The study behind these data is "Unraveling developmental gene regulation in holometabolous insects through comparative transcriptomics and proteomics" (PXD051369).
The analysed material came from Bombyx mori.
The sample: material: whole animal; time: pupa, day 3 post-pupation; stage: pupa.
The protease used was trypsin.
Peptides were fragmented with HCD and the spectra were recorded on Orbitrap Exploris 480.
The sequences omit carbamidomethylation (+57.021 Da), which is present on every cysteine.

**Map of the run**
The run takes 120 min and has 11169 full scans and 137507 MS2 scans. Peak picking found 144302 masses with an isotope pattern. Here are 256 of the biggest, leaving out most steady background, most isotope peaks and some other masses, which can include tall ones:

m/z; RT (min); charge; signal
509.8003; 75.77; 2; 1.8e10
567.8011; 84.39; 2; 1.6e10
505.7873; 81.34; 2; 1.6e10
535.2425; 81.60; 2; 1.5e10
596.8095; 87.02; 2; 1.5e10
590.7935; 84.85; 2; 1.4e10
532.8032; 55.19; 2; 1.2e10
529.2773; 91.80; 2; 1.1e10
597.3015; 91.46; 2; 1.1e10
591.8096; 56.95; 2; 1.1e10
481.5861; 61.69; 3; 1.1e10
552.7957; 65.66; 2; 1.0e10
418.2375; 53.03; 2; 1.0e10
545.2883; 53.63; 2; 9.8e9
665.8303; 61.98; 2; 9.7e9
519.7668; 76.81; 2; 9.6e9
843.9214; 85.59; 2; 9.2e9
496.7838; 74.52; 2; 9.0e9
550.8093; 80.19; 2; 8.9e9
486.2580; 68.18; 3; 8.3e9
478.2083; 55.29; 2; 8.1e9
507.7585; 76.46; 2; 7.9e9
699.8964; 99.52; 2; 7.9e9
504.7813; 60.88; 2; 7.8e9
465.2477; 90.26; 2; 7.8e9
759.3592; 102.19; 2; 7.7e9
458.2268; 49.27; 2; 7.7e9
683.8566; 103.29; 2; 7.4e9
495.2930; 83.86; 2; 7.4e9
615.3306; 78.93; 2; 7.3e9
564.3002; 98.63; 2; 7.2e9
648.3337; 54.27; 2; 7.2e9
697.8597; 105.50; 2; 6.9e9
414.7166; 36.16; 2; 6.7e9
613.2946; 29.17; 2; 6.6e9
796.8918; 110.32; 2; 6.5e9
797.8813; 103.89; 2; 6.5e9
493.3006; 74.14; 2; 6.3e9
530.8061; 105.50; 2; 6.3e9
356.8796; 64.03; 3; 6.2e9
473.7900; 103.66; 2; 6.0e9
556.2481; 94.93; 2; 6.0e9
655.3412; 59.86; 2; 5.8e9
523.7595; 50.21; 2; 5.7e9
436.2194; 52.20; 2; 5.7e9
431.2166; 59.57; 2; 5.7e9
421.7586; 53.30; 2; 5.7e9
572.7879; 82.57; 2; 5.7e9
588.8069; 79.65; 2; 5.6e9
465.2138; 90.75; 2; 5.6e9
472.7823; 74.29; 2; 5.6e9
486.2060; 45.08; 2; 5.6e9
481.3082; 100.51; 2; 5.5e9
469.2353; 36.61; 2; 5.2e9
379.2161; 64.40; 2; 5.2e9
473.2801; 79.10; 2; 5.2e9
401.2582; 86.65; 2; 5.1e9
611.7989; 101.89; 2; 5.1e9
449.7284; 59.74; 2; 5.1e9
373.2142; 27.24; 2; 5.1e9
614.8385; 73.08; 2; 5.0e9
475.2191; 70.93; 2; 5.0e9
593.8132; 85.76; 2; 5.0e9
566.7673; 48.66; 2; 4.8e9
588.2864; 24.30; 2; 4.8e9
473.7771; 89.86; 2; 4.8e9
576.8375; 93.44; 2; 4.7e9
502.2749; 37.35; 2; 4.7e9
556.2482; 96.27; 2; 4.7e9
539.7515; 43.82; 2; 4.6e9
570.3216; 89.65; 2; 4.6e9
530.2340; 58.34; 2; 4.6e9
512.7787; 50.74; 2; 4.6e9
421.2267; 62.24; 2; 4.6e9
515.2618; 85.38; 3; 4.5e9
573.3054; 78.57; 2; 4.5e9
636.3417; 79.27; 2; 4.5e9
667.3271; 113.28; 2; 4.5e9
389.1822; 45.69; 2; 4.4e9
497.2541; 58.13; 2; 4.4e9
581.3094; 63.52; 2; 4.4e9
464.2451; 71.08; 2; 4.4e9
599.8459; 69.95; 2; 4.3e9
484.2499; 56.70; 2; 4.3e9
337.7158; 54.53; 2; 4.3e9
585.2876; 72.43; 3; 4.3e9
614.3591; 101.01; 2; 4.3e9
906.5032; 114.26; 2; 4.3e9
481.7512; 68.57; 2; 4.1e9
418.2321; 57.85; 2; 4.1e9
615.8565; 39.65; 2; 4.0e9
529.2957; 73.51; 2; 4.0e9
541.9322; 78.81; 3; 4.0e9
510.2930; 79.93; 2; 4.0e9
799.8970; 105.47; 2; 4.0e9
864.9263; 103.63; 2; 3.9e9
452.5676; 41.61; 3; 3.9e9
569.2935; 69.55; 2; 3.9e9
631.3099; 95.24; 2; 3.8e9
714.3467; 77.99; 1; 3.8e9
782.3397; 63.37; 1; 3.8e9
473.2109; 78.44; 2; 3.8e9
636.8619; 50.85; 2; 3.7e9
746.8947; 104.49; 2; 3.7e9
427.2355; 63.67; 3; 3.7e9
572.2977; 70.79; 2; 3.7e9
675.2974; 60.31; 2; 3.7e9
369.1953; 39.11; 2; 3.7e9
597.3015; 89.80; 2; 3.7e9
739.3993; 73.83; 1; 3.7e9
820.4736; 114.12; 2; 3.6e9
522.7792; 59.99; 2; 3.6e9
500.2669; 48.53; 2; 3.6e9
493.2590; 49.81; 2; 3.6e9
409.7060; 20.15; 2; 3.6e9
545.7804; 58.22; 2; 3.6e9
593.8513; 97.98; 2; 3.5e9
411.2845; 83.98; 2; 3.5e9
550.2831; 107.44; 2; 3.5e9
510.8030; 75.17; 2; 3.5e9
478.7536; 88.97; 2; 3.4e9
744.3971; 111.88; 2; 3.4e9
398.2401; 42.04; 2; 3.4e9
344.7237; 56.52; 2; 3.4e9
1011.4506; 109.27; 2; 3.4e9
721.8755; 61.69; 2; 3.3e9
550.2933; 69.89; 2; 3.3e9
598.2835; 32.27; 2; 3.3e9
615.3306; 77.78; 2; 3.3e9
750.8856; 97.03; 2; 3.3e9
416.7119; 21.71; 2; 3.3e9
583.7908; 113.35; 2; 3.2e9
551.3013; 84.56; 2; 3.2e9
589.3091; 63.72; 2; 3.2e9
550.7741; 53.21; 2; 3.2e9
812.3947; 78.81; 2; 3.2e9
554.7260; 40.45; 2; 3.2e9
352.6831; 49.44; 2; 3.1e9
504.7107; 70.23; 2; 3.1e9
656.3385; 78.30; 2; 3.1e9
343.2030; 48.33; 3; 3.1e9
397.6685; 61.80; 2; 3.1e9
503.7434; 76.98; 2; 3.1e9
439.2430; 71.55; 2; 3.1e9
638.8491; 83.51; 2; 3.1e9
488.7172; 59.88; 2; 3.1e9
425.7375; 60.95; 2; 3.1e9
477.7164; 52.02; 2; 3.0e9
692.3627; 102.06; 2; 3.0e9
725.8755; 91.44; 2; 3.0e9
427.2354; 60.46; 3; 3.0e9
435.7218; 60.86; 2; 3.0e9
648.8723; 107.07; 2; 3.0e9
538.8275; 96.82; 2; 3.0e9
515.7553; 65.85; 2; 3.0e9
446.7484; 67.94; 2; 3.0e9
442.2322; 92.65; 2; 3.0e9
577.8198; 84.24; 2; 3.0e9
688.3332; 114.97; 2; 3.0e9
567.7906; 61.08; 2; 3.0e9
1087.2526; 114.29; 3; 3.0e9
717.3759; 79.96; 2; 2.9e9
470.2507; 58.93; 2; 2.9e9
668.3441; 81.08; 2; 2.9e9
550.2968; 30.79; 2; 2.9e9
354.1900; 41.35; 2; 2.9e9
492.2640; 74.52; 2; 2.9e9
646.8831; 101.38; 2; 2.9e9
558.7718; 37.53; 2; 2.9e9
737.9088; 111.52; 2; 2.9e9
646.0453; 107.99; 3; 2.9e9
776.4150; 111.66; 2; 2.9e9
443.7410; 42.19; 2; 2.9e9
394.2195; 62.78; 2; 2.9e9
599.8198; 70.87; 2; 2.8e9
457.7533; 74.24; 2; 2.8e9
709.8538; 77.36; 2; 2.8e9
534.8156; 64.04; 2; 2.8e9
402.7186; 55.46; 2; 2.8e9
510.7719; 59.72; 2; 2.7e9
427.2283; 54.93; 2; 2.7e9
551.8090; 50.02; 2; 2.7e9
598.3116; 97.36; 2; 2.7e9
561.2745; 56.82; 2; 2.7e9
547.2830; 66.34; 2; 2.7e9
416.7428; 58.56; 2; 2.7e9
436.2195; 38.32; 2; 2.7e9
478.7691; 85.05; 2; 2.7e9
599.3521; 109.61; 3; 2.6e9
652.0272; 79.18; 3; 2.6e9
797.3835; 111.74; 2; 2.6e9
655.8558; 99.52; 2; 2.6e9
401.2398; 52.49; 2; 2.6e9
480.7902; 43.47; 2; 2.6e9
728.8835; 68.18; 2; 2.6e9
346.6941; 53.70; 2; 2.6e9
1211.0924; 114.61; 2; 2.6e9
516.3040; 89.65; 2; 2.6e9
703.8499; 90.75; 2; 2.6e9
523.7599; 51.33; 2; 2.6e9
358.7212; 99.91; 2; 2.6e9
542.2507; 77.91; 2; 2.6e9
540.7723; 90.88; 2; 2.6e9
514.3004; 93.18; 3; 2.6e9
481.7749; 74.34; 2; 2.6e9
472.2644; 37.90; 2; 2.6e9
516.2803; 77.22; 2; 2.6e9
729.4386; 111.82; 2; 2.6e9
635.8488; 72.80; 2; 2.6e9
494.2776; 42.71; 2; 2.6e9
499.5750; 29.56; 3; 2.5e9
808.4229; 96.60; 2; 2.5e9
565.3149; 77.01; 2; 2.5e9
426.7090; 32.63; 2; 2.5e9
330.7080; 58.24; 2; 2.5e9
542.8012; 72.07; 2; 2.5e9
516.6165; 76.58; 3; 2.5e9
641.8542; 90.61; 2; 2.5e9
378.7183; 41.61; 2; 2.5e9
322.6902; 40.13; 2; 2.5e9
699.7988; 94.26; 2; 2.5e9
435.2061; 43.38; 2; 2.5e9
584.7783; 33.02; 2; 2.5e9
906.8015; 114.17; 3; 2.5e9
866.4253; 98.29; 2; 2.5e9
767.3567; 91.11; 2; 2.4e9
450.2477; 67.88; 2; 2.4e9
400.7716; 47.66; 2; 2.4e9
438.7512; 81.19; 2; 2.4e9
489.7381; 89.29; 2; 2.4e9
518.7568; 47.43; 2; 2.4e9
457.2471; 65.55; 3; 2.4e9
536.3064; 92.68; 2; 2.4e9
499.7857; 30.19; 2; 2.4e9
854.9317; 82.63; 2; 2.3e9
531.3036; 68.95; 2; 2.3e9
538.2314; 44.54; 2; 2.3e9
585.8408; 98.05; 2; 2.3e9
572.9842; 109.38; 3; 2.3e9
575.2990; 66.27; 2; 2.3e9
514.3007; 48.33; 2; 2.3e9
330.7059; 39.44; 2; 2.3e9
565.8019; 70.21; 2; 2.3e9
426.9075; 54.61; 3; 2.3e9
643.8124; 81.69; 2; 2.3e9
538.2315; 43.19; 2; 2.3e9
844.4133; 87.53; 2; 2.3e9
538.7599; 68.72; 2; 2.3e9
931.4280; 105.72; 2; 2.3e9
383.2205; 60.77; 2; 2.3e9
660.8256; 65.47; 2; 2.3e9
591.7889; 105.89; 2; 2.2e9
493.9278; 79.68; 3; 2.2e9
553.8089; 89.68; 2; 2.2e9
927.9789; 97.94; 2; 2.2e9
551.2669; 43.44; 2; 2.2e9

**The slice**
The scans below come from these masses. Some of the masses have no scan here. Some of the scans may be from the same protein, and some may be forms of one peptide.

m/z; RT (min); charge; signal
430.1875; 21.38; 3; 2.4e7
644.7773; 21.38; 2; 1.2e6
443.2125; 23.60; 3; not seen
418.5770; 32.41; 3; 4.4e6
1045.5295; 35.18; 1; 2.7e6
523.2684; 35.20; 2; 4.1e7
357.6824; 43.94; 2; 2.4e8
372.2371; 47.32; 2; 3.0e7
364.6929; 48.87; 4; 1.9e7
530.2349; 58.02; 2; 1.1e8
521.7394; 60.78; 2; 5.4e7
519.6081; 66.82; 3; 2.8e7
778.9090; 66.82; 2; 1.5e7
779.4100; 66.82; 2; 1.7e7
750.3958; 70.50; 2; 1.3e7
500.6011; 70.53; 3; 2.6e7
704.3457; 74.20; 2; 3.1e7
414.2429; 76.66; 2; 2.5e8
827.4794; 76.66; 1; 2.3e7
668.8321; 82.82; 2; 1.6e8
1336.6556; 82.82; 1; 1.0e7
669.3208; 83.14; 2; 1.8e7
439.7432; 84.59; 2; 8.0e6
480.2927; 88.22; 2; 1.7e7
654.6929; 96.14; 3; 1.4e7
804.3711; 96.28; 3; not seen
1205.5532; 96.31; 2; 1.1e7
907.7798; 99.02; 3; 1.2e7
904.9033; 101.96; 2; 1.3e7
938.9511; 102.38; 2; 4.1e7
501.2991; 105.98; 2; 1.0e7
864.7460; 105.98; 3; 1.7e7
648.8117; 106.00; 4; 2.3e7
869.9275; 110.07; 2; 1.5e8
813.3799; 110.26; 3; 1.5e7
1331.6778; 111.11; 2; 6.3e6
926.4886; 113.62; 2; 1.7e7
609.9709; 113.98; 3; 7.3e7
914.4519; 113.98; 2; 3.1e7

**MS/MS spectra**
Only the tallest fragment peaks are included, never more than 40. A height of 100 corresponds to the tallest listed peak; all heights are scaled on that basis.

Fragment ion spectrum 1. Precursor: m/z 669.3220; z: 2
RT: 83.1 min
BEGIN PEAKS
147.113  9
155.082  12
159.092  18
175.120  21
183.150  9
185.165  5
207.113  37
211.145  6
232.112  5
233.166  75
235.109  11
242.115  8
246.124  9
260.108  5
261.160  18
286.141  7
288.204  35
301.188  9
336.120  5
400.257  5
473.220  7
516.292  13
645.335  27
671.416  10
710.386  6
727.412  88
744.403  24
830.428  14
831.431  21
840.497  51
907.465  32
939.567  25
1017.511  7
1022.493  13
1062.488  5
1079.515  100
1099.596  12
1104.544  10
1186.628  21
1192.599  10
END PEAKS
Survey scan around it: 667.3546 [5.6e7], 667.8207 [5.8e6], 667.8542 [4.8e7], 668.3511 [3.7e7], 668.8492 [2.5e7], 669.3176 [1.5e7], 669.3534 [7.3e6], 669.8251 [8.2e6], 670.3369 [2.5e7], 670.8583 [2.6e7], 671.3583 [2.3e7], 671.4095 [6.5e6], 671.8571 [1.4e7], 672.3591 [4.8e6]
Peak annotations: 147.113: y1 | 301.188: y3 | 400.257: y4 | 830.428: y8 | 235.109: b2 | 207.113: a2 | 159.092: W immonium
Peptide: SFSWN(deam)SVEVGPK, moderate, 65%; another sequence or form, very low, 35%

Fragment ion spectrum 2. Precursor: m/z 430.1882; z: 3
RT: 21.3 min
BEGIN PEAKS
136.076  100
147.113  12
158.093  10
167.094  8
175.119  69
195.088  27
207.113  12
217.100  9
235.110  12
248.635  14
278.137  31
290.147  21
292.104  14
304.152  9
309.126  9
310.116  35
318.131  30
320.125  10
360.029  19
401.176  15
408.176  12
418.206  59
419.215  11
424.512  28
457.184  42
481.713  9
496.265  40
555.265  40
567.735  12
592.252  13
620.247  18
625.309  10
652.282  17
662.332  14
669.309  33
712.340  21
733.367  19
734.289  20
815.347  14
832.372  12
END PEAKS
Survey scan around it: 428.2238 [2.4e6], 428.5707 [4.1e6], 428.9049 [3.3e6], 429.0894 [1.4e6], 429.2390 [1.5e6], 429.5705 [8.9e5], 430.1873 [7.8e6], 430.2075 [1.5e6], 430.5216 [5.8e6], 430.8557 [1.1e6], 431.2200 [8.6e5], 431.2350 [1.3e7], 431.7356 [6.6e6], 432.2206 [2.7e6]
Peak annotations: 175.119: y1 | 290.147: y2 | 418.206: y3 | 555.265: y4 | 278.137: y4(2+) | 669.309: y5 | 832.372: y6 | 195.088: b2 | 310.116: b3 | 457.184: b4 | 620.247: b5 | 734.289: b6 | 158.093: y1-NH3 | 401.176: y3-NH3 | 652.282: y5-NH3 | 815.347: y6-NH3 | 408.176: y6-NH3(2+) | 481.713: y7-NH3(2+) | 567.735: y9-NH3(2+) | 292.104: b3-H2O | 167.094: a2 | 592.252: a5 | 424.512: precursor-NH3(3+) | 320.125: internal GDF | 136.076: Y immonium
Peptide: HGDFYNHQDR, very high, 99%

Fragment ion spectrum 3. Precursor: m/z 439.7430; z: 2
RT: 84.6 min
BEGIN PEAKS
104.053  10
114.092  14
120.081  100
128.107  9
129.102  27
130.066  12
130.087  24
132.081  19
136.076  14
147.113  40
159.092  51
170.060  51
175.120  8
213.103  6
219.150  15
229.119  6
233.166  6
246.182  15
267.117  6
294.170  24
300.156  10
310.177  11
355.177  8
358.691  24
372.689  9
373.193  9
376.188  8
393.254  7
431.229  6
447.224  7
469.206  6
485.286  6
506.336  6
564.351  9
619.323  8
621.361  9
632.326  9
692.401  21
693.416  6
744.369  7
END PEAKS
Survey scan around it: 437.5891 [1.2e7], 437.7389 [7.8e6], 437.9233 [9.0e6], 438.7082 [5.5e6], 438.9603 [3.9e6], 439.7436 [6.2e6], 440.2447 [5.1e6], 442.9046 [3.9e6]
Peak annotations: 147.113: y1 | 246.182: y2 | 393.254: y3 | 506.336: y4 | 621.361: y5 | 692.401: y6 | 129.102: y1-H2O | 130.087: y1-NH3 | 431.229: precursor-NH3(2+) | 229.119: internal DL | 300.156: internal ADL | 376.188: internal DLF | 447.224: internal ADLF | 120.081: F immonium | 159.092: W immonium
Peptide: WADLFVK, very high, 99%

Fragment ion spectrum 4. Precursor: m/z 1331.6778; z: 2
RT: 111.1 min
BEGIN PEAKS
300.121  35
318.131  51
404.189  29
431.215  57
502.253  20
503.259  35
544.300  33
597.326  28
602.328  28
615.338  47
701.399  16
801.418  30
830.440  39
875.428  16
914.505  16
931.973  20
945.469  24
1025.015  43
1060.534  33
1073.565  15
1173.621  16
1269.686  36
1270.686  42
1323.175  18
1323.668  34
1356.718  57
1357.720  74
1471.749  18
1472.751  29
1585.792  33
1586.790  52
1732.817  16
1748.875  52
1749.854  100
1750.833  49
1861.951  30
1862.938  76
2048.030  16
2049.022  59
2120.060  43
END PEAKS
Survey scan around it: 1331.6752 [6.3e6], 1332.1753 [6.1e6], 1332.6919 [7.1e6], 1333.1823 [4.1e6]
Peak annotations: 404.189: y3 | 503.259: y4 | 602.328: y5 | 701.399: y6 | 830.440: y7 | 945.469: y8 | 1073.565: y9 | 1269.686: y11 | 1356.718: y12 | 1471.749: y13 | 1585.792: y14 | 1861.951: y16 | 2048.030: y17 | 318.131: b3 | 431.215: b4 | 544.300: b5 | 615.338: b6 | 801.418: b7 | 914.505: b8 | 300.121: b3-H2O | 597.326: b6-H2O | 1323.175: precursor-NH3(2+) | 1270.686: y11 M+1 | 1323.668: precursor-NH3(2+) M+1 | 1357.720: y12 M+1 | 1472.751: y13 M+1 | 1586.790: y14 M+1
Peptide: STELLAWLYNDSPVKDEVVVNDR, very high, 99%

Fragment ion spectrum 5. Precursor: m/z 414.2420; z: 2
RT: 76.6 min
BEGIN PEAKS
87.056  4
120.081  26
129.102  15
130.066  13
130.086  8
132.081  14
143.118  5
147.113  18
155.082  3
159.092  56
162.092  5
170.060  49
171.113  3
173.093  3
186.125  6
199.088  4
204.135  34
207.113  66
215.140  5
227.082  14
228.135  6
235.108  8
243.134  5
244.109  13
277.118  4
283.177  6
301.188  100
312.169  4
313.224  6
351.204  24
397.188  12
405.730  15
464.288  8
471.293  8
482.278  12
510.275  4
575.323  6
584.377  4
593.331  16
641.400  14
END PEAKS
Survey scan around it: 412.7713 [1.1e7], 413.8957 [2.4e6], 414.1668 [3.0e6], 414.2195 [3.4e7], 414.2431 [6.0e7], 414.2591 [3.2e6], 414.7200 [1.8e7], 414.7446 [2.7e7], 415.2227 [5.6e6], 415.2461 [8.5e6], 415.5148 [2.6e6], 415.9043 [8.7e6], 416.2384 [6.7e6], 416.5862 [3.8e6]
Peak annotations: 147.113: y1 | 204.135: y2 | 301.188: y3 | 471.293: y5 | 584.377: y6 | 641.400: y7 | 244.109: b2 | 129.102: y1-H2O | 130.086: y1-NH3 | 186.125: y2-H2O | 283.177: y3-H2O | 405.730: precursor-NH3(2+) | 143.118: internal GI-CO | 155.082: internal PG | 171.113: internal GI | 228.135: internal GIG | 159.092: W immonium
Peptide: WGIGIPGK, very high, 98%

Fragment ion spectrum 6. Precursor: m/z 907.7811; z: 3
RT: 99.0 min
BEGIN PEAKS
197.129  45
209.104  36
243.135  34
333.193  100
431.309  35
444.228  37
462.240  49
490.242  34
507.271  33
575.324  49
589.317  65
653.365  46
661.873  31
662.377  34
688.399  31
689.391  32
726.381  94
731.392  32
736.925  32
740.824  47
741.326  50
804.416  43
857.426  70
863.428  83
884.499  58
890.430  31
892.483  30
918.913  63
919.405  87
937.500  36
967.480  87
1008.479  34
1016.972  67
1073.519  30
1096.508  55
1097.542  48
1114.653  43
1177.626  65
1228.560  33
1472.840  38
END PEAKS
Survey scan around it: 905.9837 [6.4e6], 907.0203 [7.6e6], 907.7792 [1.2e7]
Peak annotations: 431.309: y3 | 1177.626: y9 | 589.317: y9(2+) | 804.416: b7 | 967.480: b8 | 1096.508: b9
Peptide: FGVYHSLYEWFNPIYEEDKRK picked at isotope +1, moderate, 80%; another sequence or form, very low, 20%

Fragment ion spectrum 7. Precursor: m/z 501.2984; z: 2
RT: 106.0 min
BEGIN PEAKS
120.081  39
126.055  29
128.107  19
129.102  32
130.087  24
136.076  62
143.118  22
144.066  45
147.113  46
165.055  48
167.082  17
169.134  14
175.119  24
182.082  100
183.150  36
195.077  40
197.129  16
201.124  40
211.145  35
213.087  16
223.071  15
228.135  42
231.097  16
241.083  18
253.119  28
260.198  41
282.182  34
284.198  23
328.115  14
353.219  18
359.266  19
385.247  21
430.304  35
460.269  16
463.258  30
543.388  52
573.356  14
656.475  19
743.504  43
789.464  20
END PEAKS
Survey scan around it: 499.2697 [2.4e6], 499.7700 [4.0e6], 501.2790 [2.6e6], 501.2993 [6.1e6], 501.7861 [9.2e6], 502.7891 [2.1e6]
Peak annotations: 147.113: y1 | 260.198: y2 | 359.266: y3 | 430.304: y4 | 543.388: y5 | 656.475: y6 | 743.504: y7 | 129.102: y1-H2O | 130.087: y1-NH3 | 241.083: b2-H2O | 328.115: b3-H2O | 144.066: a1 | 231.097: a2 | 284.198: internal LAV | 385.247: internal SILA
Peptide: (ac)-ESSILAVLK, moderate, 70%; another sequence or form, very low, 30%

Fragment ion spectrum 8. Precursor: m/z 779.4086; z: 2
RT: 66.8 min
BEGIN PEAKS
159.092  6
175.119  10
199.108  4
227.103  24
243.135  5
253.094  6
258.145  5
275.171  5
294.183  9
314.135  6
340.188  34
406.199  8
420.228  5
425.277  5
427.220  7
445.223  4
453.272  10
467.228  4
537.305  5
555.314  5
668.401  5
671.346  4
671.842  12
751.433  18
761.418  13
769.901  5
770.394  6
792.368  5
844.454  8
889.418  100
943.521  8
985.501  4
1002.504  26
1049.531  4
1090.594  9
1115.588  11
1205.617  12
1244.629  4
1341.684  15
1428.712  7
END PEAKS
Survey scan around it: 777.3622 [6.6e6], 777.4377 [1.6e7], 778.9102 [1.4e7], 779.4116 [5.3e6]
Peak annotations: 175.119: y1 | 792.368: y7 | 889.418: y8 | 1002.504: y9 | 1115.588: y10 | 1244.629: y11 | 1341.684: y12 | 671.346: y12(2+) | 1428.712: y13 | 555.314: b5 | 668.401: b6 | 199.108: b2-NH3 | 537.305: b5-H2O | 769.901: precursor-H2O(2+) | 770.394: precursor-NH3(2+) | 227.103: internal PE | 243.135: internal EI | 314.135: internal SPE | 340.188: internal PEI | 427.220: internal SPEI | 453.272: internal PEII | 159.092: W immonium | 671.842: y12(2+) M+1
Peptide: KSPEIIPGGEWTSR picked at isotope +1, very high, 99%

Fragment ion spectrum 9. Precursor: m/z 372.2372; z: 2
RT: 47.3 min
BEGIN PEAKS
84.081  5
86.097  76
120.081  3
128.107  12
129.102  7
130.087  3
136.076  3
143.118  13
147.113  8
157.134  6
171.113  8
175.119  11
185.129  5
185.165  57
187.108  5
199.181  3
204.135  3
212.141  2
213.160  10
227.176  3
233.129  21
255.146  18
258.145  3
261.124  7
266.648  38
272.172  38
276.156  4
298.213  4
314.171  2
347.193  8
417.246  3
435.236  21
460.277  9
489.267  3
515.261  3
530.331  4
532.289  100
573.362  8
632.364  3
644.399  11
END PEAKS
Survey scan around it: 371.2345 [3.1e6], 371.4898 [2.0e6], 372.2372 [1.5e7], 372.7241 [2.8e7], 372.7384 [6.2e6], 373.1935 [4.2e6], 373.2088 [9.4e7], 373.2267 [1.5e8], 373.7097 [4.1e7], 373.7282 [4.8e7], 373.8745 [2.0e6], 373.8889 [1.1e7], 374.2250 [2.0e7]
Peak annotations: 147.113: y1 | 276.156: y2 | 347.193: y3 | 460.277: y4 | 573.362: y5 | 644.399: y6 | 171.113: b2 | 129.102: y1-H2O | 130.087: y1-NH3 | 258.145: y2-H2O | 143.118: a2 | 298.213: internal AIL | 314.171: internal LAE | 84.081: K-NH3 immonium | 86.097: L/I immonium
Peptide: VAILAEK, moderate, 65%; VALLAEK, very low, 30%
These differ only by I and L, which have the same mass.

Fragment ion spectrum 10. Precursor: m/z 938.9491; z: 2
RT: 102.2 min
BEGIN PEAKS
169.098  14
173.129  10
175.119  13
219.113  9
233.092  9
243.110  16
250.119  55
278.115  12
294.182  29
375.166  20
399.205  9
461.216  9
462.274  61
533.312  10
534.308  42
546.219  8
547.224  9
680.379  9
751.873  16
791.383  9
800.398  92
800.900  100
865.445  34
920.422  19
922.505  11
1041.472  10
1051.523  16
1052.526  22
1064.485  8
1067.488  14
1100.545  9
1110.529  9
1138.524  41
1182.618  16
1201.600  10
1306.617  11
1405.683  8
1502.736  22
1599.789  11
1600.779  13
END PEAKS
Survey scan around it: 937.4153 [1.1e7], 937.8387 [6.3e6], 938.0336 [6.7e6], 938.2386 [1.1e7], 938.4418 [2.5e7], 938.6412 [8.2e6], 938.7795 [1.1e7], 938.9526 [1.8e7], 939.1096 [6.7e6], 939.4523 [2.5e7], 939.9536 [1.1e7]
Peak annotations: 294.182: y2 | 462.274: y4 | 533.312: y5 | 680.379: y6 | 1100.545: y9 | 1201.600: y10 | 1405.683: y12 | 1502.736: y13 | 751.873: y13(2+) | 1599.789: y14 | 800.398: y14(2+) | 278.115: b2 | 375.166: b3 | 250.119: a2 | 169.098: internal AP | 219.113: internal FA | 399.205: internal PPGF | 800.900: y14(2+) M+1 | 1600.779: y14 M+1
Peptide: NYPPGFTYQEFAPAFK, very high, 99%

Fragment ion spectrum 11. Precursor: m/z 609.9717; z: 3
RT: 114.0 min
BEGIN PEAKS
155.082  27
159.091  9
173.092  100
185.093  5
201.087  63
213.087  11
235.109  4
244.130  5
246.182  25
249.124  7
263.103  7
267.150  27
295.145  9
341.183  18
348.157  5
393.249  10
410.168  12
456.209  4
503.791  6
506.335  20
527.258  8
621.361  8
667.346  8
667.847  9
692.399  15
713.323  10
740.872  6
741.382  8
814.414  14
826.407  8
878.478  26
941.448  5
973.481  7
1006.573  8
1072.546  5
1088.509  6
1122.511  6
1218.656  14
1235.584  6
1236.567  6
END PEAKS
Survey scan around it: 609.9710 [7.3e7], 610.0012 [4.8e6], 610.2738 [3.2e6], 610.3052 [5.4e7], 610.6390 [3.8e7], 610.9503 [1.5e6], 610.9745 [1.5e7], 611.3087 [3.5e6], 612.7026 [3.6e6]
Relative to scan 3, this peptide measures about 949.42 Da heavier. The peaks in common include that scan's y2, y3, y4, y5 and y6.
Peak annotations: 246.182: y2 | 393.249: y3 | 506.335: y4 | 621.361: y5 | 692.399: y6 | 878.478: y7 | 1006.573: y8 | 503.791: y8(2+) | 1218.656: y10 | 667.346: y11(2+) | 740.872: y12(2+) | 814.414: y13(2+) | 201.087: b2 | 348.157: b3 | 173.092: a2 | 185.093: internal DP-CO | 213.087: internal DP | 235.109: internal FD-CO | 244.130: internal DK | 263.103: internal FD | 267.150: internal FF-CO | 295.145: internal FF | 341.183: internal PDK | 456.209: internal DPDK | 713.323: internal PDKWAD | 159.091: W immonium | 667.847: y11(2+) M+1
Peptide: AEFFDPDKWADLFVK, very high, 99%

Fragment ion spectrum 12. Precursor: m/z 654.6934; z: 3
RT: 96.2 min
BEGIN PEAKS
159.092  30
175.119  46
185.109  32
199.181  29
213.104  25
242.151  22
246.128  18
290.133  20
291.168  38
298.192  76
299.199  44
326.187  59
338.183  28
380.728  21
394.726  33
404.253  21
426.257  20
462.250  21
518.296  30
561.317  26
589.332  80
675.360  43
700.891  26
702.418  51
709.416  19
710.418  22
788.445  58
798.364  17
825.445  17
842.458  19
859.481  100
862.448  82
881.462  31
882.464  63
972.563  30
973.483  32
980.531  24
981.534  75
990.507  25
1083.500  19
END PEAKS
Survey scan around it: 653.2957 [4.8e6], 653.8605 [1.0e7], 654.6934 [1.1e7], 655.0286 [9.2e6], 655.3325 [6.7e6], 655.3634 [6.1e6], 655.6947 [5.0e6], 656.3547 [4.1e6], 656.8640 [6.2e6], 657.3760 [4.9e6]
Peak annotations: 291.168: y3 | 404.253: y4 | 518.296: y5 | 589.332: y6 | 702.418: y7 | 862.448: y8 | 990.507: y9 | 462.250: b4 | 561.317: b5 | 675.360: b6 | 338.183: b6(2+) | 788.445: b7 | 394.726: b7(2+) | 859.481: b8 | 972.563: b9 | 973.483: y9-NH3 | 842.458: b8-NH3 | 981.534: precursor(2+) | 242.151: internal LQ
Peptide: NPIHVNLALQCIANIGSK, very high, 99%

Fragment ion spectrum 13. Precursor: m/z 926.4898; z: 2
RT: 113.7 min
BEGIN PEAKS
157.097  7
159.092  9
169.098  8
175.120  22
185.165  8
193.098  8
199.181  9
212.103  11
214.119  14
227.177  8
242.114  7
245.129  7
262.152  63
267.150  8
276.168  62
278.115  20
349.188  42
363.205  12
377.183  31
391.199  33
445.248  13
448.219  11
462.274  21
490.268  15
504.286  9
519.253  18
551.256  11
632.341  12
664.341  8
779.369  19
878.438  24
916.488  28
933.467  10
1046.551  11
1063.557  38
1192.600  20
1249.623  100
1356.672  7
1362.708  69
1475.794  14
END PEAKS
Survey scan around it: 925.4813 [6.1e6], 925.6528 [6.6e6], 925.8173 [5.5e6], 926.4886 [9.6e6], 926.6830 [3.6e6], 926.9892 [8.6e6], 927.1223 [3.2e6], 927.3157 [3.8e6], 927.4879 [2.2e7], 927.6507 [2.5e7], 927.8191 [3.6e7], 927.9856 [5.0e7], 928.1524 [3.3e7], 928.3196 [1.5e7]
Peak annotations: 175.120: y1 | 276.168: y2 | 391.199: y3 | 448.219: y4 | 519.253: y5 | 632.341: y6 | 916.488: y9 | 1063.557: y10 | 1192.600: y11 | 1249.623: y12 | 1362.708: y13 | 1475.794: y14 | 157.097: b2 | 214.119: b3 | 377.183: b4 | 490.268: b5 | 349.188: a4 | 462.274: a5 | 199.181: internal IL-CO | 227.177: internal IL | 278.115: internal GGY
Peptide: VGGYILGEFGNLIAGDTR, high, 90%

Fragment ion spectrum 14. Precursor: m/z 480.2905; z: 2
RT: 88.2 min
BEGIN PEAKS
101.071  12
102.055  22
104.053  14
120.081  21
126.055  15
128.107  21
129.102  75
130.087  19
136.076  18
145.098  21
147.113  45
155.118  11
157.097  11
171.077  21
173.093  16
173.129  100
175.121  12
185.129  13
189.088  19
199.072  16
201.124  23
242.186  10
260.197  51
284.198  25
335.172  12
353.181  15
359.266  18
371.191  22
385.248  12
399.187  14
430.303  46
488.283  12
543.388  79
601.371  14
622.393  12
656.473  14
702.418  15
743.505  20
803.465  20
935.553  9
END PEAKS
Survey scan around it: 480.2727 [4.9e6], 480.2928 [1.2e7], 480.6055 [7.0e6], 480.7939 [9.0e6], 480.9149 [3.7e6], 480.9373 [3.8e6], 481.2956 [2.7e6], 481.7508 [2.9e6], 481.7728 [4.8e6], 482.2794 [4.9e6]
Peak annotations: 147.113: y1 | 260.197: y2 | 359.266: y3 | 430.303: y4 | 543.388: y5 | 656.473: y6 | 743.505: y7 | 129.102: y1-H2O | 130.087: y1-NH3 | 242.186: y2-H2O | 199.072: b2-H2O | 399.187: b4-H2O | 102.055: a1 | 189.088: a2 | 284.198: internal LAV | 385.248: internal SILA
Peptide: ESSILAVLK, high, 90%

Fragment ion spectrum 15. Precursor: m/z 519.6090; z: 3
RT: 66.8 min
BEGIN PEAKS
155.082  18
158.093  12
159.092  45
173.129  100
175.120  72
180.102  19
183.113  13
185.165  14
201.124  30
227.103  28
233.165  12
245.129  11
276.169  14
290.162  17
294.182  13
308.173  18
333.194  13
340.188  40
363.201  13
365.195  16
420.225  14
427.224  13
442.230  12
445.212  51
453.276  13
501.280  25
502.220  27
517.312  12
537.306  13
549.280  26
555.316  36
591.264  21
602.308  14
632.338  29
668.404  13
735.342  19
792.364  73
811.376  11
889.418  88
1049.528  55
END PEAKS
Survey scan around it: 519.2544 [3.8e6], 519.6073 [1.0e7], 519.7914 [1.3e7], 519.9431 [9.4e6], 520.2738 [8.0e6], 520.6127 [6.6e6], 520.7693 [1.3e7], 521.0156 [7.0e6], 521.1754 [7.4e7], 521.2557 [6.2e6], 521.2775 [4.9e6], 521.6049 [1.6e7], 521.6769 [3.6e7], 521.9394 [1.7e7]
Peak annotations: 175.120: y1 | 363.201: y3 | 549.280: y4 | 735.342: y6 | 792.364: y7 | 889.418: y8 | 445.212: y8(2+) | 442.230: b4 | 555.316: b5 | 668.404: b6 | 158.093: y1-NH3 | 537.306: b5-H2O | 155.082: internal PG | 227.103: internal PE | 340.188: internal PEI | 453.276: internal PEII | 159.092: W immonium
Peptide: KSPEIIPGGEWTSR, very high, 99%

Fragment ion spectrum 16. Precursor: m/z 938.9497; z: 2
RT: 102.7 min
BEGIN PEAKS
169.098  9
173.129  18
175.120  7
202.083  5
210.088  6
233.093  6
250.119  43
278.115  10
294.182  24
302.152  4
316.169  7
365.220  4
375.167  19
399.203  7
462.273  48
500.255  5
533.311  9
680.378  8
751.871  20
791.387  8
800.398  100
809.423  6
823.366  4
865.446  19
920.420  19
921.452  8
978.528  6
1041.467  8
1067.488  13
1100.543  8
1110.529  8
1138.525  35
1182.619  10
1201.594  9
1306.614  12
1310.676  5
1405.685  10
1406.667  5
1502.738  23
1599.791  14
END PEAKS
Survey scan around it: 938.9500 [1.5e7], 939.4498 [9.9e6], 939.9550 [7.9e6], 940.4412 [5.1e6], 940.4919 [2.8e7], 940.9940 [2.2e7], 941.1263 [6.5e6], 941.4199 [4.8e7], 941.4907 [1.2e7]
The same precursor as scan 10. Recurring here: that scan's y6, y9, y10, y12, y13, y13(2+), y14 and y14(2+).
Peak annotations: 294.182: y2 | 365.220: y3 | 462.273: y4 | 533.311: y5 | 680.378: y6 | 809.423: y7 | 1100.543: y9 | 1201.594: y10 | 1405.685: y12 | 1502.738: y13 | 751.871: y13(2+) | 1599.791: y14 | 800.398: y14(2+) | 278.115: b2 | 375.167: b3 | 791.387: y14-H2O(2+) | 250.119: a2 | 169.098: internal AP | 302.152: internal PGF | 316.169: internal FAP | 399.203: internal PPGF | 500.255: internal PPGFT
Peptide: NYPPGFTYQEFAPAFK, very high, 99%

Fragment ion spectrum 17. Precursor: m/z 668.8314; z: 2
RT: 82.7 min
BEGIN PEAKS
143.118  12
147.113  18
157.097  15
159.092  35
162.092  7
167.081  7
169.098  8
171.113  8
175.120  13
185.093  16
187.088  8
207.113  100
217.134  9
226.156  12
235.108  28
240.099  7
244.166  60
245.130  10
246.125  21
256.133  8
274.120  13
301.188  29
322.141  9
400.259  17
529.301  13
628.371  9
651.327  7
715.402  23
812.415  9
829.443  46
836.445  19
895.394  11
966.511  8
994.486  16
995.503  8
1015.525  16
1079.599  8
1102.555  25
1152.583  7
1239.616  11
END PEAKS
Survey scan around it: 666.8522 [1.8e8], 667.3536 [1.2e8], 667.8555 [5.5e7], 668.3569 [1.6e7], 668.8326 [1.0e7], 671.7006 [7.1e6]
Peak annotations: 147.113: y1 | 244.166: y2 | 301.188: y3 | 400.259: y4 | 529.301: y5 | 628.371: y6 | 715.402: y7 | 829.443: y8 | 1015.525: y9 | 1102.555: y10 | 235.108: b2 | 322.141: b3 | 226.156: y2-H2O | 812.415: y8-NH3 | 207.113: a2 | 157.097: internal VG | 246.125: internal SW-CO | 274.120: internal SW | 159.092: W immonium
Peptide: SFSWNSVEVGPK, very high, 99%

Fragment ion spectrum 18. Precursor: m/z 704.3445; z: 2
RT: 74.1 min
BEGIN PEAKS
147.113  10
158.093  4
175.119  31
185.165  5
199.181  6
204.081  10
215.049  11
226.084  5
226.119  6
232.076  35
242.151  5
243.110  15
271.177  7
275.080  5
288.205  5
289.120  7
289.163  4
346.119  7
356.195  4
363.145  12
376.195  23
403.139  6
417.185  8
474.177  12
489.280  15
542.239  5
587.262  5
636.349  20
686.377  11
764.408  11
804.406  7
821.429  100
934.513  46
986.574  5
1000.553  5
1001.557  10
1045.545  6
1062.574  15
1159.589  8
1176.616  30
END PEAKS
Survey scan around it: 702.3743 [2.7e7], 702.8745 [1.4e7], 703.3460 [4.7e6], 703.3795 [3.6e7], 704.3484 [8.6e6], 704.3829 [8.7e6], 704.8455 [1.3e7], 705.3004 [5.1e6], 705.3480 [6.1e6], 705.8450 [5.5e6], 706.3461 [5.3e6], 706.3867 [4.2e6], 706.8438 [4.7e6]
Peak annotations: 175.119: y1 | 289.163: y2 | 376.195: y3 | 489.280: y4 | 636.349: y5 | 764.408: y6 | 821.429: y7 | 934.513: y8 | 1062.574: y9 | 1176.616: y10 | 232.076: b2 | 346.119: b3 | 474.177: b4 | 587.262: b5 | 158.093: y1-NH3 | 804.406: y7-NH3 | 1045.545: y9-NH3 | 1159.589: y10-NH3 | 204.081: a2 | 242.151: internal QL | 243.110: internal NQ | 275.080: internal CN | 356.195: internal NQL | 403.139: internal CNQ
Peptide: ACNQLGQFLSNR, very high, 99%

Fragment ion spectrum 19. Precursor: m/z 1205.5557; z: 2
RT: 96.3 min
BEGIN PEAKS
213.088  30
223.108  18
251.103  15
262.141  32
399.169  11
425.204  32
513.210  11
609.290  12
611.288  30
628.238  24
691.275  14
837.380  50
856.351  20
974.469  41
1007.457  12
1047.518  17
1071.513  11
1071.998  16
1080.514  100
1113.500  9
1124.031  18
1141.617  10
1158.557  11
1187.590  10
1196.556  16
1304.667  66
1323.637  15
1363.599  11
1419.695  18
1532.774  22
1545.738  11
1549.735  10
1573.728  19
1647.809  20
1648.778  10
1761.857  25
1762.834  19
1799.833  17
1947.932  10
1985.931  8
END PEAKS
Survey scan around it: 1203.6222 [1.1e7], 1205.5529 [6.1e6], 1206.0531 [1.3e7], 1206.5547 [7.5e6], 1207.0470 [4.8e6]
Peak annotations: 262.141: y2 | 425.204: y3 | 611.288: y4 | 837.380: y6 | 1047.518: y8 | 1304.667: y10 | 1419.695: y11 | 1532.774: y12 | 1647.809: y13 | 1761.857: y14 | 1947.932: y15 | 974.469: y15(2+) | 1080.514: y17(2+) | 1124.031: y18(2+) | 251.103: b2 | 1363.599: b11 | 1573.728: b13 | 1799.833: b15 | 1071.513: y17-H2O(2+) | 1071.998: y17-NH3(2+) | 223.108: a2 | 1545.738: a13 | 1196.556: precursor-H2O(2+) | 213.088: internal PD | 399.169: internal PDW | 513.210: internal PDWN | 628.238: internal PDWND | 691.275: internal PEWYD
Peptide: YSPDWNDLDTRPLPEWYDK, very high, 99%

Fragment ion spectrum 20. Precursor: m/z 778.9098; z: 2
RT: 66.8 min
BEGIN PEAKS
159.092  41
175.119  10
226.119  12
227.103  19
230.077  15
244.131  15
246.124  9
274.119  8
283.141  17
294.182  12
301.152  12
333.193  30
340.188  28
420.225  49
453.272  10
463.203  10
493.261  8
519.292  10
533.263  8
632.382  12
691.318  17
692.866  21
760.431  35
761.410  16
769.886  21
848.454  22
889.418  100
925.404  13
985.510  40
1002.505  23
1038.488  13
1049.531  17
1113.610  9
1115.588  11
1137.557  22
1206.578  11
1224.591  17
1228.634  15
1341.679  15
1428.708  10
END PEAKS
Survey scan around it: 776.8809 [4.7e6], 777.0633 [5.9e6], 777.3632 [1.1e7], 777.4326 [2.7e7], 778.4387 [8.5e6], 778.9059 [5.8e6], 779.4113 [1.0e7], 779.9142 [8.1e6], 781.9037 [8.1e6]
Peak annotations: 175.119: y1 | 889.418: y8 | 1002.505: y9 | 1115.588: y10 | 1341.679: y12 | 1428.708: y13 | 340.188: internal PEI | 453.272: internal PEII | 159.092: W immonium
Peptide: KSPEIIPGGEWTSR, high, 90%

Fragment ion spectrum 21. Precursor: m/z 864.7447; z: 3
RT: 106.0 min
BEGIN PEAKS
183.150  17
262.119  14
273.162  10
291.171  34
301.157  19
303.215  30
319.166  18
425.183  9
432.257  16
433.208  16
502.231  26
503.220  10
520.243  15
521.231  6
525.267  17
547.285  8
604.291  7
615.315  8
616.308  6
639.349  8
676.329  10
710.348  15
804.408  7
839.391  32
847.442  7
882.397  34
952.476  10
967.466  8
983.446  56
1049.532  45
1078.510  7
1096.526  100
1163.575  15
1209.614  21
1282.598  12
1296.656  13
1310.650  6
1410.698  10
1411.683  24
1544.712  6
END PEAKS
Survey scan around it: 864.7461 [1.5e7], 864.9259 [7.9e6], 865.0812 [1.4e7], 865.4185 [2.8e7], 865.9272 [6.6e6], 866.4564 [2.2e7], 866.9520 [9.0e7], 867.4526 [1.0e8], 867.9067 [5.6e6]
Peak annotations: 303.215: y2 | 547.285: y4 | 676.329: y5 | 839.391: y6 | 952.476: y7 | 1049.532: y8 | 525.267: y8(2+) | 1163.575: y9 | 1310.650: y10 | 604.291: b5 | 804.408: b7 | 967.466: b8 | 1282.598: b10 | 1078.510: b9-H2O | 262.119: internal FN
Peptide: FGVYHSLYEWFNPIYEEDKR, very high, 99%

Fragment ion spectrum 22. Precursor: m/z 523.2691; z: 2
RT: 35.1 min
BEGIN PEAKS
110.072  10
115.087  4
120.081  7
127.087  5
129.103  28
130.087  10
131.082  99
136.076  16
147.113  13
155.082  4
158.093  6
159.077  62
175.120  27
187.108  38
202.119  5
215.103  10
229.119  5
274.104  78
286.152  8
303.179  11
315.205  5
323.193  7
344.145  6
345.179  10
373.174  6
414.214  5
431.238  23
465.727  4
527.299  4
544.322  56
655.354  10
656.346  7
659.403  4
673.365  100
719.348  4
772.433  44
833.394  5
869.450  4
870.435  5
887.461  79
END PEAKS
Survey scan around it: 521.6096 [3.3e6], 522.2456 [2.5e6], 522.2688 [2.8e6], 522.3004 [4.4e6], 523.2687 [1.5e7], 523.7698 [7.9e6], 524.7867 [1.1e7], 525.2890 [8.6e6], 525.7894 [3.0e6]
Peak annotations: 175.120: y1 | 303.179: y2 | 431.238: y3 | 544.322: y4 | 673.365: y5 | 772.433: y6 | 887.461: y7 | 159.077: b2 | 274.104: b3 | 373.174: b4 | 158.093: y1-NH3 | 286.152: y2-NH3 | 414.214: y3-NH3 | 527.299: y4-NH3 | 655.354: y5-H2O | 869.450: y7-H2O | 870.435: y7-NH3 | 131.082: a2 | 345.179: a4 | 187.108: internal DV-CO | 215.103: internal DV | 229.119: internal VE | 344.145: internal DVE
Peptide: SADVELQQR, very high, 99%

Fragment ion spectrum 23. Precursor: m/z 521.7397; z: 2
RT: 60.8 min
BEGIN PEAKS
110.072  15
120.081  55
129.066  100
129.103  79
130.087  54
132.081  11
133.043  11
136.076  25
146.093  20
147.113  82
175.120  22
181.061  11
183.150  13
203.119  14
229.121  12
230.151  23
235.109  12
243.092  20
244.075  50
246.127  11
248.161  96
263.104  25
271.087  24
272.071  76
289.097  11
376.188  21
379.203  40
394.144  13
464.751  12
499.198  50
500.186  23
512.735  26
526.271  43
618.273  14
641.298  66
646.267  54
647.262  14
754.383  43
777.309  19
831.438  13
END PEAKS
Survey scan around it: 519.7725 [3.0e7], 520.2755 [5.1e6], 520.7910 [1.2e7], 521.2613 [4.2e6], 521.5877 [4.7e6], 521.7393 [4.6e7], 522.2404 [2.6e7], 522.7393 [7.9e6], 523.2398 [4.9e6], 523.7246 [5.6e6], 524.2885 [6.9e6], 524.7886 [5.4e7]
Peak annotations: 147.113: y1 | 248.161: y2 | 379.203: y3 | 526.271: y4 | 641.298: y5 | 754.383: y6 | 289.097: b2 | 129.103: y1-H2O | 130.087: y1-NH3 | 230.151: y2-H2O | 271.087: b2-H2O | 272.071: b2-NH3 | 499.198: b4-H2O | 500.186: b4-NH3 | 646.267: b5-H2O | 777.309: b6-H2O | 512.735: precursor-H2O(2+) | 229.121: internal ID | 235.109: internal DF-CO | 263.104: internal DF | 376.188: internal IDF | 394.144: internal DFM | 120.081: F immonium | 133.043: C(cam) immonium
Peptide: QCIDFMTK, very high, 99%

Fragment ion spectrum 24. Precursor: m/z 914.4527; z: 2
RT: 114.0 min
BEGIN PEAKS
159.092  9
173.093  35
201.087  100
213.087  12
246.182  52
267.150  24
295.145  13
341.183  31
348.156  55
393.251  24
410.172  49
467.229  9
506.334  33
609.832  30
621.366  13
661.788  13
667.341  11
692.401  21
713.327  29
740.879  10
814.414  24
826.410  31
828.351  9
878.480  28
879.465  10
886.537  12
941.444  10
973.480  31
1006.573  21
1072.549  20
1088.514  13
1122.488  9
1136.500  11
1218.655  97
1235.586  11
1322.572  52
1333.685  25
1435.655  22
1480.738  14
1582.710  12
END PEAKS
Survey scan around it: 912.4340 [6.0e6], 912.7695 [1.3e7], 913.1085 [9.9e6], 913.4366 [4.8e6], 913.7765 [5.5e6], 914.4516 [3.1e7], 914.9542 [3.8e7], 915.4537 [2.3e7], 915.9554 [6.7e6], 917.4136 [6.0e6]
Same neutral mass as scan 11, at another charge and at about the same time. The peaks in common include that scan's y5, y6, y7, y8, y10, y11(2+), y12(2+) and y13(2+).
Peak annotations: 246.182: y2 | 393.251: y3 | 506.334: y4 | 621.366: y5 | 692.401: y6 | 878.480: y7 | 1006.573: y8 | 1218.655: y10 | 609.832: y10(2+) | 1333.685: y11 | 667.341: y11(2+) | 1480.738: y12 | 740.879: y12(2+) | 814.414: y13(2+) | 201.087: b2 | 348.156: b3 | 1136.500: b9 | 1322.572: b11 | 661.788: b11(2+) | 1435.655: b12 | 1582.710: b13 | 173.093: a2 | 213.087: internal DP | 267.150: internal FF-CO | 295.145: internal FF | 341.183: internal PDK | 410.172: internal FFD | 713.327: internal PDKWAD | 159.092: W immonium
Peptide: AEFFDPDKWADLFVK, very high, 99%

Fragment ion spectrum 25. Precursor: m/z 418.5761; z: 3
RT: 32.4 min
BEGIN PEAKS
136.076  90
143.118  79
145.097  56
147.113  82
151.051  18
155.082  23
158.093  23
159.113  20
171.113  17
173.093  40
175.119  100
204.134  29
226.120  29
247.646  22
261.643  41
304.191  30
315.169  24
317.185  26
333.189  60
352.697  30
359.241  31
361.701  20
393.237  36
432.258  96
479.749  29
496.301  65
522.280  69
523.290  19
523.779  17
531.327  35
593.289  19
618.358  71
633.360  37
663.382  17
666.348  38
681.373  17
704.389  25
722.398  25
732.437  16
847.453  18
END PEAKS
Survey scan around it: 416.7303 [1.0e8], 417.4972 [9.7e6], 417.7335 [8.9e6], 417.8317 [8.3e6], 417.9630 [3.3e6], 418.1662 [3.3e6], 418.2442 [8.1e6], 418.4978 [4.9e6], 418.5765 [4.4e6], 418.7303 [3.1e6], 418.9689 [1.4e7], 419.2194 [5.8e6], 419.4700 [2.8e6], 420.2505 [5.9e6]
Peak annotations: 175.119: y1 | 333.189: y3 | 432.258: y4 | 531.327: y5 | 618.358: y6 | 393.237: b3 | 522.280: b4 | 261.643: b4(2+) | 722.398: b6 | 361.701: b6(2+) | 158.093: y1-NH3 | 704.389: b6-H2O | 352.697: b6-H2O(2+)
Peptide: VRHEISVVGTR picked at isotope +1, very high, 99%

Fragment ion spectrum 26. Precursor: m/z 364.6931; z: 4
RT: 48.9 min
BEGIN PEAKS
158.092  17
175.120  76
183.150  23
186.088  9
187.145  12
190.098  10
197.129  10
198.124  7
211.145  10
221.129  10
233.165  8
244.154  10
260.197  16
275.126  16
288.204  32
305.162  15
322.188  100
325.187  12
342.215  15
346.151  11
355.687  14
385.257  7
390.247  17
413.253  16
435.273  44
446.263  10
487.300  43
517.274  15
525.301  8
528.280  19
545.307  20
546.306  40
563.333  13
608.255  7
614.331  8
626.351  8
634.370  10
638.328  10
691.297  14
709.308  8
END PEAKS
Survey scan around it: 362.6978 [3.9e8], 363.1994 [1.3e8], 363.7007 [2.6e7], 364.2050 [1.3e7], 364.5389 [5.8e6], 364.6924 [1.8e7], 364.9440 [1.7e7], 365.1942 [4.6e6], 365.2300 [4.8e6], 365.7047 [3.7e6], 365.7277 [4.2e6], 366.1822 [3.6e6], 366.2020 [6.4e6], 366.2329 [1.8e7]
Peak annotations: 175.120: y1 | 390.247: y3 | 487.300: y4 | 244.154: y4(2+) | 634.370: y5 | 275.126: b2 | 608.255: b5 | 709.308: b6 | 158.092: y1-NH3 | 691.297: b6-H2O | 346.151: b6-H2O(2+)
Peptide: HHEGFTLFPSKR, very high, 99%
Likely also present: KVNADQLFR, 3+, precursor 364.21. Ions: 322.188: y2 | 342.215: b3 | 413.253: b4 | 435.273: y3 | 528.280: b5 | 563.333: y4

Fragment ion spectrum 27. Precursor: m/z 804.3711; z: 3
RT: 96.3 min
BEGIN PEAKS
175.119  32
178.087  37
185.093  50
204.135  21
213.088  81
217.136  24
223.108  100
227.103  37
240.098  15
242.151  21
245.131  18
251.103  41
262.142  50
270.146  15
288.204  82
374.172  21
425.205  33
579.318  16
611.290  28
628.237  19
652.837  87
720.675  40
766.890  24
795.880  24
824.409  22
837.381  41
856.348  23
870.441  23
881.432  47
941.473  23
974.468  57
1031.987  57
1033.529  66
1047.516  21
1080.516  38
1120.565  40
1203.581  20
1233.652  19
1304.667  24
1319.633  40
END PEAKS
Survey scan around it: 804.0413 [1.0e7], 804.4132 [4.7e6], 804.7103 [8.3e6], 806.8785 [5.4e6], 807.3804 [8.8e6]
Peak annotations: 262.142: y2 | 425.205: y3 | 611.290: y4 | 837.381: y6 | 1047.516: y8 | 1304.667: y10 | 652.837: y10(2+) | 766.890: y12(2+) | 824.409: y13(2+) | 881.432: y14(2+) | 974.468: y15(2+) | 1031.987: y16(2+) | 1080.516: y17(2+) | 720.675: y17(3+) | 251.103: b2 | 223.108: a2 | 185.093: internal SP | 213.088: internal PD | 227.103: internal PE | 628.237: internal PDWND
Peptide: YSPDWNDLDTRPLPEWYDK picked at isotope +1, very high, 99%

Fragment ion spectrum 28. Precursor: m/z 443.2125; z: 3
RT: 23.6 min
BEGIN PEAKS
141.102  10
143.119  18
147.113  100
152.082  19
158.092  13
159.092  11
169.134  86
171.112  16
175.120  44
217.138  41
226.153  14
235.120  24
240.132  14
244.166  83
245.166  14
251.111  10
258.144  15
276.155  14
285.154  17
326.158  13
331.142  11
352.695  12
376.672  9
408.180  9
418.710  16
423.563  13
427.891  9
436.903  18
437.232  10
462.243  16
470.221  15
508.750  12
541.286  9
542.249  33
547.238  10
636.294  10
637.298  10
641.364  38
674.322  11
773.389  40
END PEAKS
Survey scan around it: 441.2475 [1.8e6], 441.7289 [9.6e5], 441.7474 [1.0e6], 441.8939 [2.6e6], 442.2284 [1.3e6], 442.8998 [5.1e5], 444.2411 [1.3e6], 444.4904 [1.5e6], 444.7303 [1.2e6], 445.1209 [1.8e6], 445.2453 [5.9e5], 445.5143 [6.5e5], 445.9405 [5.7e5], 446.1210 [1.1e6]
Peak annotations: 147.113: y1 | 276.155: y2 | 674.322: y5 | 470.221: y7(2+) | 542.249: y9(2+) | 258.144: y2-H2O | 636.294: b6-H2O | 217.138: a2
Peptide: LMSGHQHNFEK, very high, 99%

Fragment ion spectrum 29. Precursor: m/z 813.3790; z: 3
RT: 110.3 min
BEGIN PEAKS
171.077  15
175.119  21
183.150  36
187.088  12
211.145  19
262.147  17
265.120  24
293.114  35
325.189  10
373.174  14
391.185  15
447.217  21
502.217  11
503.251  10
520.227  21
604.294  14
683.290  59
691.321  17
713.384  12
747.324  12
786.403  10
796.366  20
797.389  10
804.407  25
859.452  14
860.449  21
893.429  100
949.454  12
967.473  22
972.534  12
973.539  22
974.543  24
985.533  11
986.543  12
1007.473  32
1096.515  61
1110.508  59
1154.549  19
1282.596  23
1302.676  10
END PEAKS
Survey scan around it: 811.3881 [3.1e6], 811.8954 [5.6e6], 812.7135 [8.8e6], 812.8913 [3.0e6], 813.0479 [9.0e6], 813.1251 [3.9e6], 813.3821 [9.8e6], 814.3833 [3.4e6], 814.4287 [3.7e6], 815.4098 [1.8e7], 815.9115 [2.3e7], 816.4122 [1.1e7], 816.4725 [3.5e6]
Peak annotations: 391.185: y3 | 520.227: y4 | 683.290: y5 | 893.429: y7 | 447.217: y7(2+) | 1007.473: y8 | 1154.549: y9 | 604.294: b5 | 691.321: b6 | 804.407: b7 | 967.473: b8 | 1096.515: b9 | 1282.596: b10 | 373.174: y3-H2O | 502.217: y4-H2O | 187.088: b2-H2O | 786.403: b7-H2O | 949.454: b8-H2O | 183.150: internal PI-CO | 211.145: internal PI | 265.120: internal YE-CO | 293.114: internal YE | 325.189: internal NPI | 503.251: internal PIYE | 747.324: internal PIYEED
Peptide: FGVYHSLYEWFNPIYEEDK picked at isotope +2, very high, 99%

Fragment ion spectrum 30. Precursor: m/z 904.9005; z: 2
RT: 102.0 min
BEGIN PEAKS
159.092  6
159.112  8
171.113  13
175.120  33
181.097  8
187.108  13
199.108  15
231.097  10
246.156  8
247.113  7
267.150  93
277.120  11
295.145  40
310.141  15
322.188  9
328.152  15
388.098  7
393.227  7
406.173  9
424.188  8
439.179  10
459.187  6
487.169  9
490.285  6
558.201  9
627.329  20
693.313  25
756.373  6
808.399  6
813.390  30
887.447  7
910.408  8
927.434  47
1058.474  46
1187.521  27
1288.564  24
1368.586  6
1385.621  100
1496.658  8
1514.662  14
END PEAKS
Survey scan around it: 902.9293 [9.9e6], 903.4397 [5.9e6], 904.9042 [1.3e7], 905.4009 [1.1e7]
Peak annotations: 175.120: y1 | 246.156: y2 | 393.227: y3 | 627.329: y5 | 756.373: y6 | 813.390: y7 | 927.434: y8 | 1058.474: y9 | 1187.521: y10 | 1288.564: y11 | 1385.621: y12 | 693.313: y12(2+) | 1514.662: y13 | 295.145: b2 | 424.188: b3 | 910.408: y8-NH3 | 1368.586: y12-NH3 | 1496.658: y13-H2O | 406.173: b3-H2O | 267.150: a2 | 171.113: internal PT-CO | 181.097: internal PT-H2O | 199.108: internal PT | 231.097: internal TE | 277.120: internal FE | 310.141: internal EPT-H2O | 328.152: internal EPT
Peptide: FFEPTEMNGESFFAR, very high, 99%

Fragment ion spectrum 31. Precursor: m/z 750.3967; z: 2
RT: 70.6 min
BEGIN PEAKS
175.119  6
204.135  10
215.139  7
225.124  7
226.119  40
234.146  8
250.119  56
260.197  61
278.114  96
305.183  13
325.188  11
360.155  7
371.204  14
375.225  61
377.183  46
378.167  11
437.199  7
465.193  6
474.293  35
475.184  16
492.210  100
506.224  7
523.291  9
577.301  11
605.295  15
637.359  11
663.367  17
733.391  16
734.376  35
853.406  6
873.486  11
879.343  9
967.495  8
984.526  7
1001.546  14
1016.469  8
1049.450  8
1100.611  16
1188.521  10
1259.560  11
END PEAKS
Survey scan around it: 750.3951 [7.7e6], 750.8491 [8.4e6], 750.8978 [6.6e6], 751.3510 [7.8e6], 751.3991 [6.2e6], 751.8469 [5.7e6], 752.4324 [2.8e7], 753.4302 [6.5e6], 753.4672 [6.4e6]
Peak annotations: 234.146: y2 | 371.204: y3 | 873.486: y7 | 1001.546: y8 | 1100.611: y9 | 663.367: y11(2+) | 984.526: y8-NH3
Peptide: SSPQVQFELLHSK, high, 90%

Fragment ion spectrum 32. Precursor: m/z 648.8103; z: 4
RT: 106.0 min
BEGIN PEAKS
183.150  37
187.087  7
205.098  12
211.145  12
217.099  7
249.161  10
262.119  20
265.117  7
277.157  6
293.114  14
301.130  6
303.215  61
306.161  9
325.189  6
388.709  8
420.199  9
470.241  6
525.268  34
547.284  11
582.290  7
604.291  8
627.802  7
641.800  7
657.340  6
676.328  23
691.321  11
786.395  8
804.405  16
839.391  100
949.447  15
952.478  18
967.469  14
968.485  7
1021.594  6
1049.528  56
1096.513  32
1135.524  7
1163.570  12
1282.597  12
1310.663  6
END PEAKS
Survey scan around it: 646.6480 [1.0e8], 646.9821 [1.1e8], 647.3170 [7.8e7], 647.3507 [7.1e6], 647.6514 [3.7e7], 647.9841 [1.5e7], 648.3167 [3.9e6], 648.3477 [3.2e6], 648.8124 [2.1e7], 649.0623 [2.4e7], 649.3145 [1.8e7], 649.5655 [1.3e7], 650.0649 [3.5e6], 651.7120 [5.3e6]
The same neutral mass as scan 21, in a different charge state and at about the same time. Shared peaks include scan 21's y2, y4, y5, y6, y7, y8, y8(2+) and y9.
Peak annotations: 303.215: y2 | 547.284: y4 | 676.328: y5 | 839.391: y6 | 420.199: y6(2+) | 952.478: y7 | 1049.528: y8 | 525.268: y8(2+) | 1163.570: y9 | 582.290: y9(2+) | 205.098: b2 | 604.291: b5 | 691.321: b6 | 804.405: b7 | 967.469: b8 | 1096.513: b9 | 1282.597: b10 | 641.800: b10(2+) | 187.087: b2-H2O | 786.395: b7-H2O | 183.150: internal PI-CO | 211.145: internal PI | 249.161: internal LY-CO | 262.119: internal FN | 265.117: internal YE-CO | 277.157: internal LY | 293.114: internal YE | 301.130: internal YH | 325.189: internal NPI
Peptide: FGVYHSLYEWFNPIYEEDKR, very high, 99%

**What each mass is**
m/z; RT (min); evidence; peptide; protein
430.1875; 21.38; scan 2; HGDFYNHQDR; BmFucA
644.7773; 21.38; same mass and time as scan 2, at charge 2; HGDFYNHQDR; BmFucA
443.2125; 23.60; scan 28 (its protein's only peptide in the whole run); LMSGHQHNFEK; U5 small nuclear ribonucleoprotein 40 kDa protein (A0A8R1WFC7) (rests on one peptide)
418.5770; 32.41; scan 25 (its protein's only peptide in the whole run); VRHEISVVGTR picked at isotope +1; U5 small nuclear ribonucleoprotein 40 kDa protein (A0A8R1WFC7) (rests on one peptide)
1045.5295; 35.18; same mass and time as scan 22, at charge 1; SADVELQQR; AP-2 complex subunit alpha (A0A8R1WR37)
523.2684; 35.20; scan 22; SADVELQQR; AP-2 complex subunit alpha (A0A8R1WR37)
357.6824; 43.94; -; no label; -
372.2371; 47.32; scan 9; VAILAEK (I or L uncertain); AP-2 complex subunit alpha (A0A8R1WR37)
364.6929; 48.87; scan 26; HHEGFTLFPSKR; BmFucA
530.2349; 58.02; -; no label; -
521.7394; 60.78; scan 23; QCIDFMTK; BmFucA
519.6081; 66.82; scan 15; KSPEIIPGGEWTSR; AP-2 complex subunit alpha (A0A8R1WR37)
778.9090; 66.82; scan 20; KSPEIIPGGEWTSR; AP-2 complex subunit alpha (A0A8R1WR37)
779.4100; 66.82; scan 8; KSPEIIPGGEWTSR picked at isotope +1; AP-2 complex subunit alpha (A0A8R1WR37)
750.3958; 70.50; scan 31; SSPQVQFELLHSK; AP-2 complex subunit alpha (A0A8R1WR37)
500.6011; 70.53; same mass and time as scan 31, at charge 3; SSPQVQFELLHSK; AP-2 complex subunit alpha (A0A8R1WR37)
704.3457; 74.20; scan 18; ACNQLGQFLSNR; AP-2 complex subunit alpha (A0A8R1WR37)
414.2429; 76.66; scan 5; WGIGIPGK; BmFucA
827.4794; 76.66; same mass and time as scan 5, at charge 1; WGIGIPGK; BmFucA
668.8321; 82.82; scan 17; SFSWNSVEVGPK; BmFucA
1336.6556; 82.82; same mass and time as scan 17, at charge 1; SFSWNSVEVGPK; BmFucA
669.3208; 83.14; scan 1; SFSWN(deam)SVEVGPK (uncertain); BmFucA, if the peptide is right
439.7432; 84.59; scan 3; WADLFVK; BmFucA
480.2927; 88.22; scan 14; ESSILAVLK; AP-2 complex subunit alpha (A0A8R1WR37)
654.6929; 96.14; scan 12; NPIHVNLALQCIANIGSK; AP-2 complex subunit alpha (A0A8R1WR37)
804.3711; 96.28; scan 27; YSPDWNDLDTRPLPEWYDK picked at isotope +1; BmFucA
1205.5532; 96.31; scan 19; YSPDWNDLDTRPLPEWYDK; BmFucA
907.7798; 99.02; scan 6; FGVYHSLYEWFNPIYEEDKRK picked at isotope +1 (uncertain); BmFucA, if the peptide is right
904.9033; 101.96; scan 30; FFEPTEMNGESFFAR; AP-2 complex subunit alpha (A0A8R1WR37)
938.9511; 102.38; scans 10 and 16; NYPPGFTYQEFAPAFK; BmFucA
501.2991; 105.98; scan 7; (ac)-ESSILAVLK (uncertain); AP-2 complex subunit alpha (A0A8R1WR37), if the peptide is right
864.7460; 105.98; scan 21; FGVYHSLYEWFNPIYEEDKR; BmFucA
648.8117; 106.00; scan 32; FGVYHSLYEWFNPIYEEDKR; BmFucA
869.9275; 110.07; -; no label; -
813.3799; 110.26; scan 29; FGVYHSLYEWFNPIYEEDK picked at isotope +2; BmFucA
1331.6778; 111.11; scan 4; STELLAWLYNDSPVKDEVVVNDR; BmFucA
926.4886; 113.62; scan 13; VGGYILGEFGNLIAGDTR; AP-2 complex subunit alpha (A0A8R1WR37)
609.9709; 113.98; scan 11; AEFFDPDKWADLFVK; BmFucA
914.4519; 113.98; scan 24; AEFFDPDKWADLFVK; BmFucA

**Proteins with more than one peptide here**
- Scans 2, 3, 4, 5, 10, 11, 16, 17, 19, 21, 23, 24, 26, 27, 29 and 32: 12 peptides of Putative alpha-L-fucosidase (BmFucA, A0A8D5Y487). These scans cover residues 34-52, 84-122, 134-157, 175-194 and 238-278 of its 477 residues. Scans 1 and 6 may belong here too.
- Scans 8, 9, 12, 13, 14, 15, 18, 20, 22, 30 and 31: 9 peptides of AP-2 complex subunit alpha (101739513, A0A8R1WR37). These scans cover residues 123-140, 177-190, 330-341, 428-434, 499-529, 571-579, 609-617 and 816-830 of its 929 residues. Scan 7 may belong here too.
- Scans 25 and 28: 2 peptides of U5 small nuclear ribonucleoprotein 40 kDa protein (101740129, A0A8R1WFC7). These scans cover residues 21-31 and 267-277 of its 349 residues.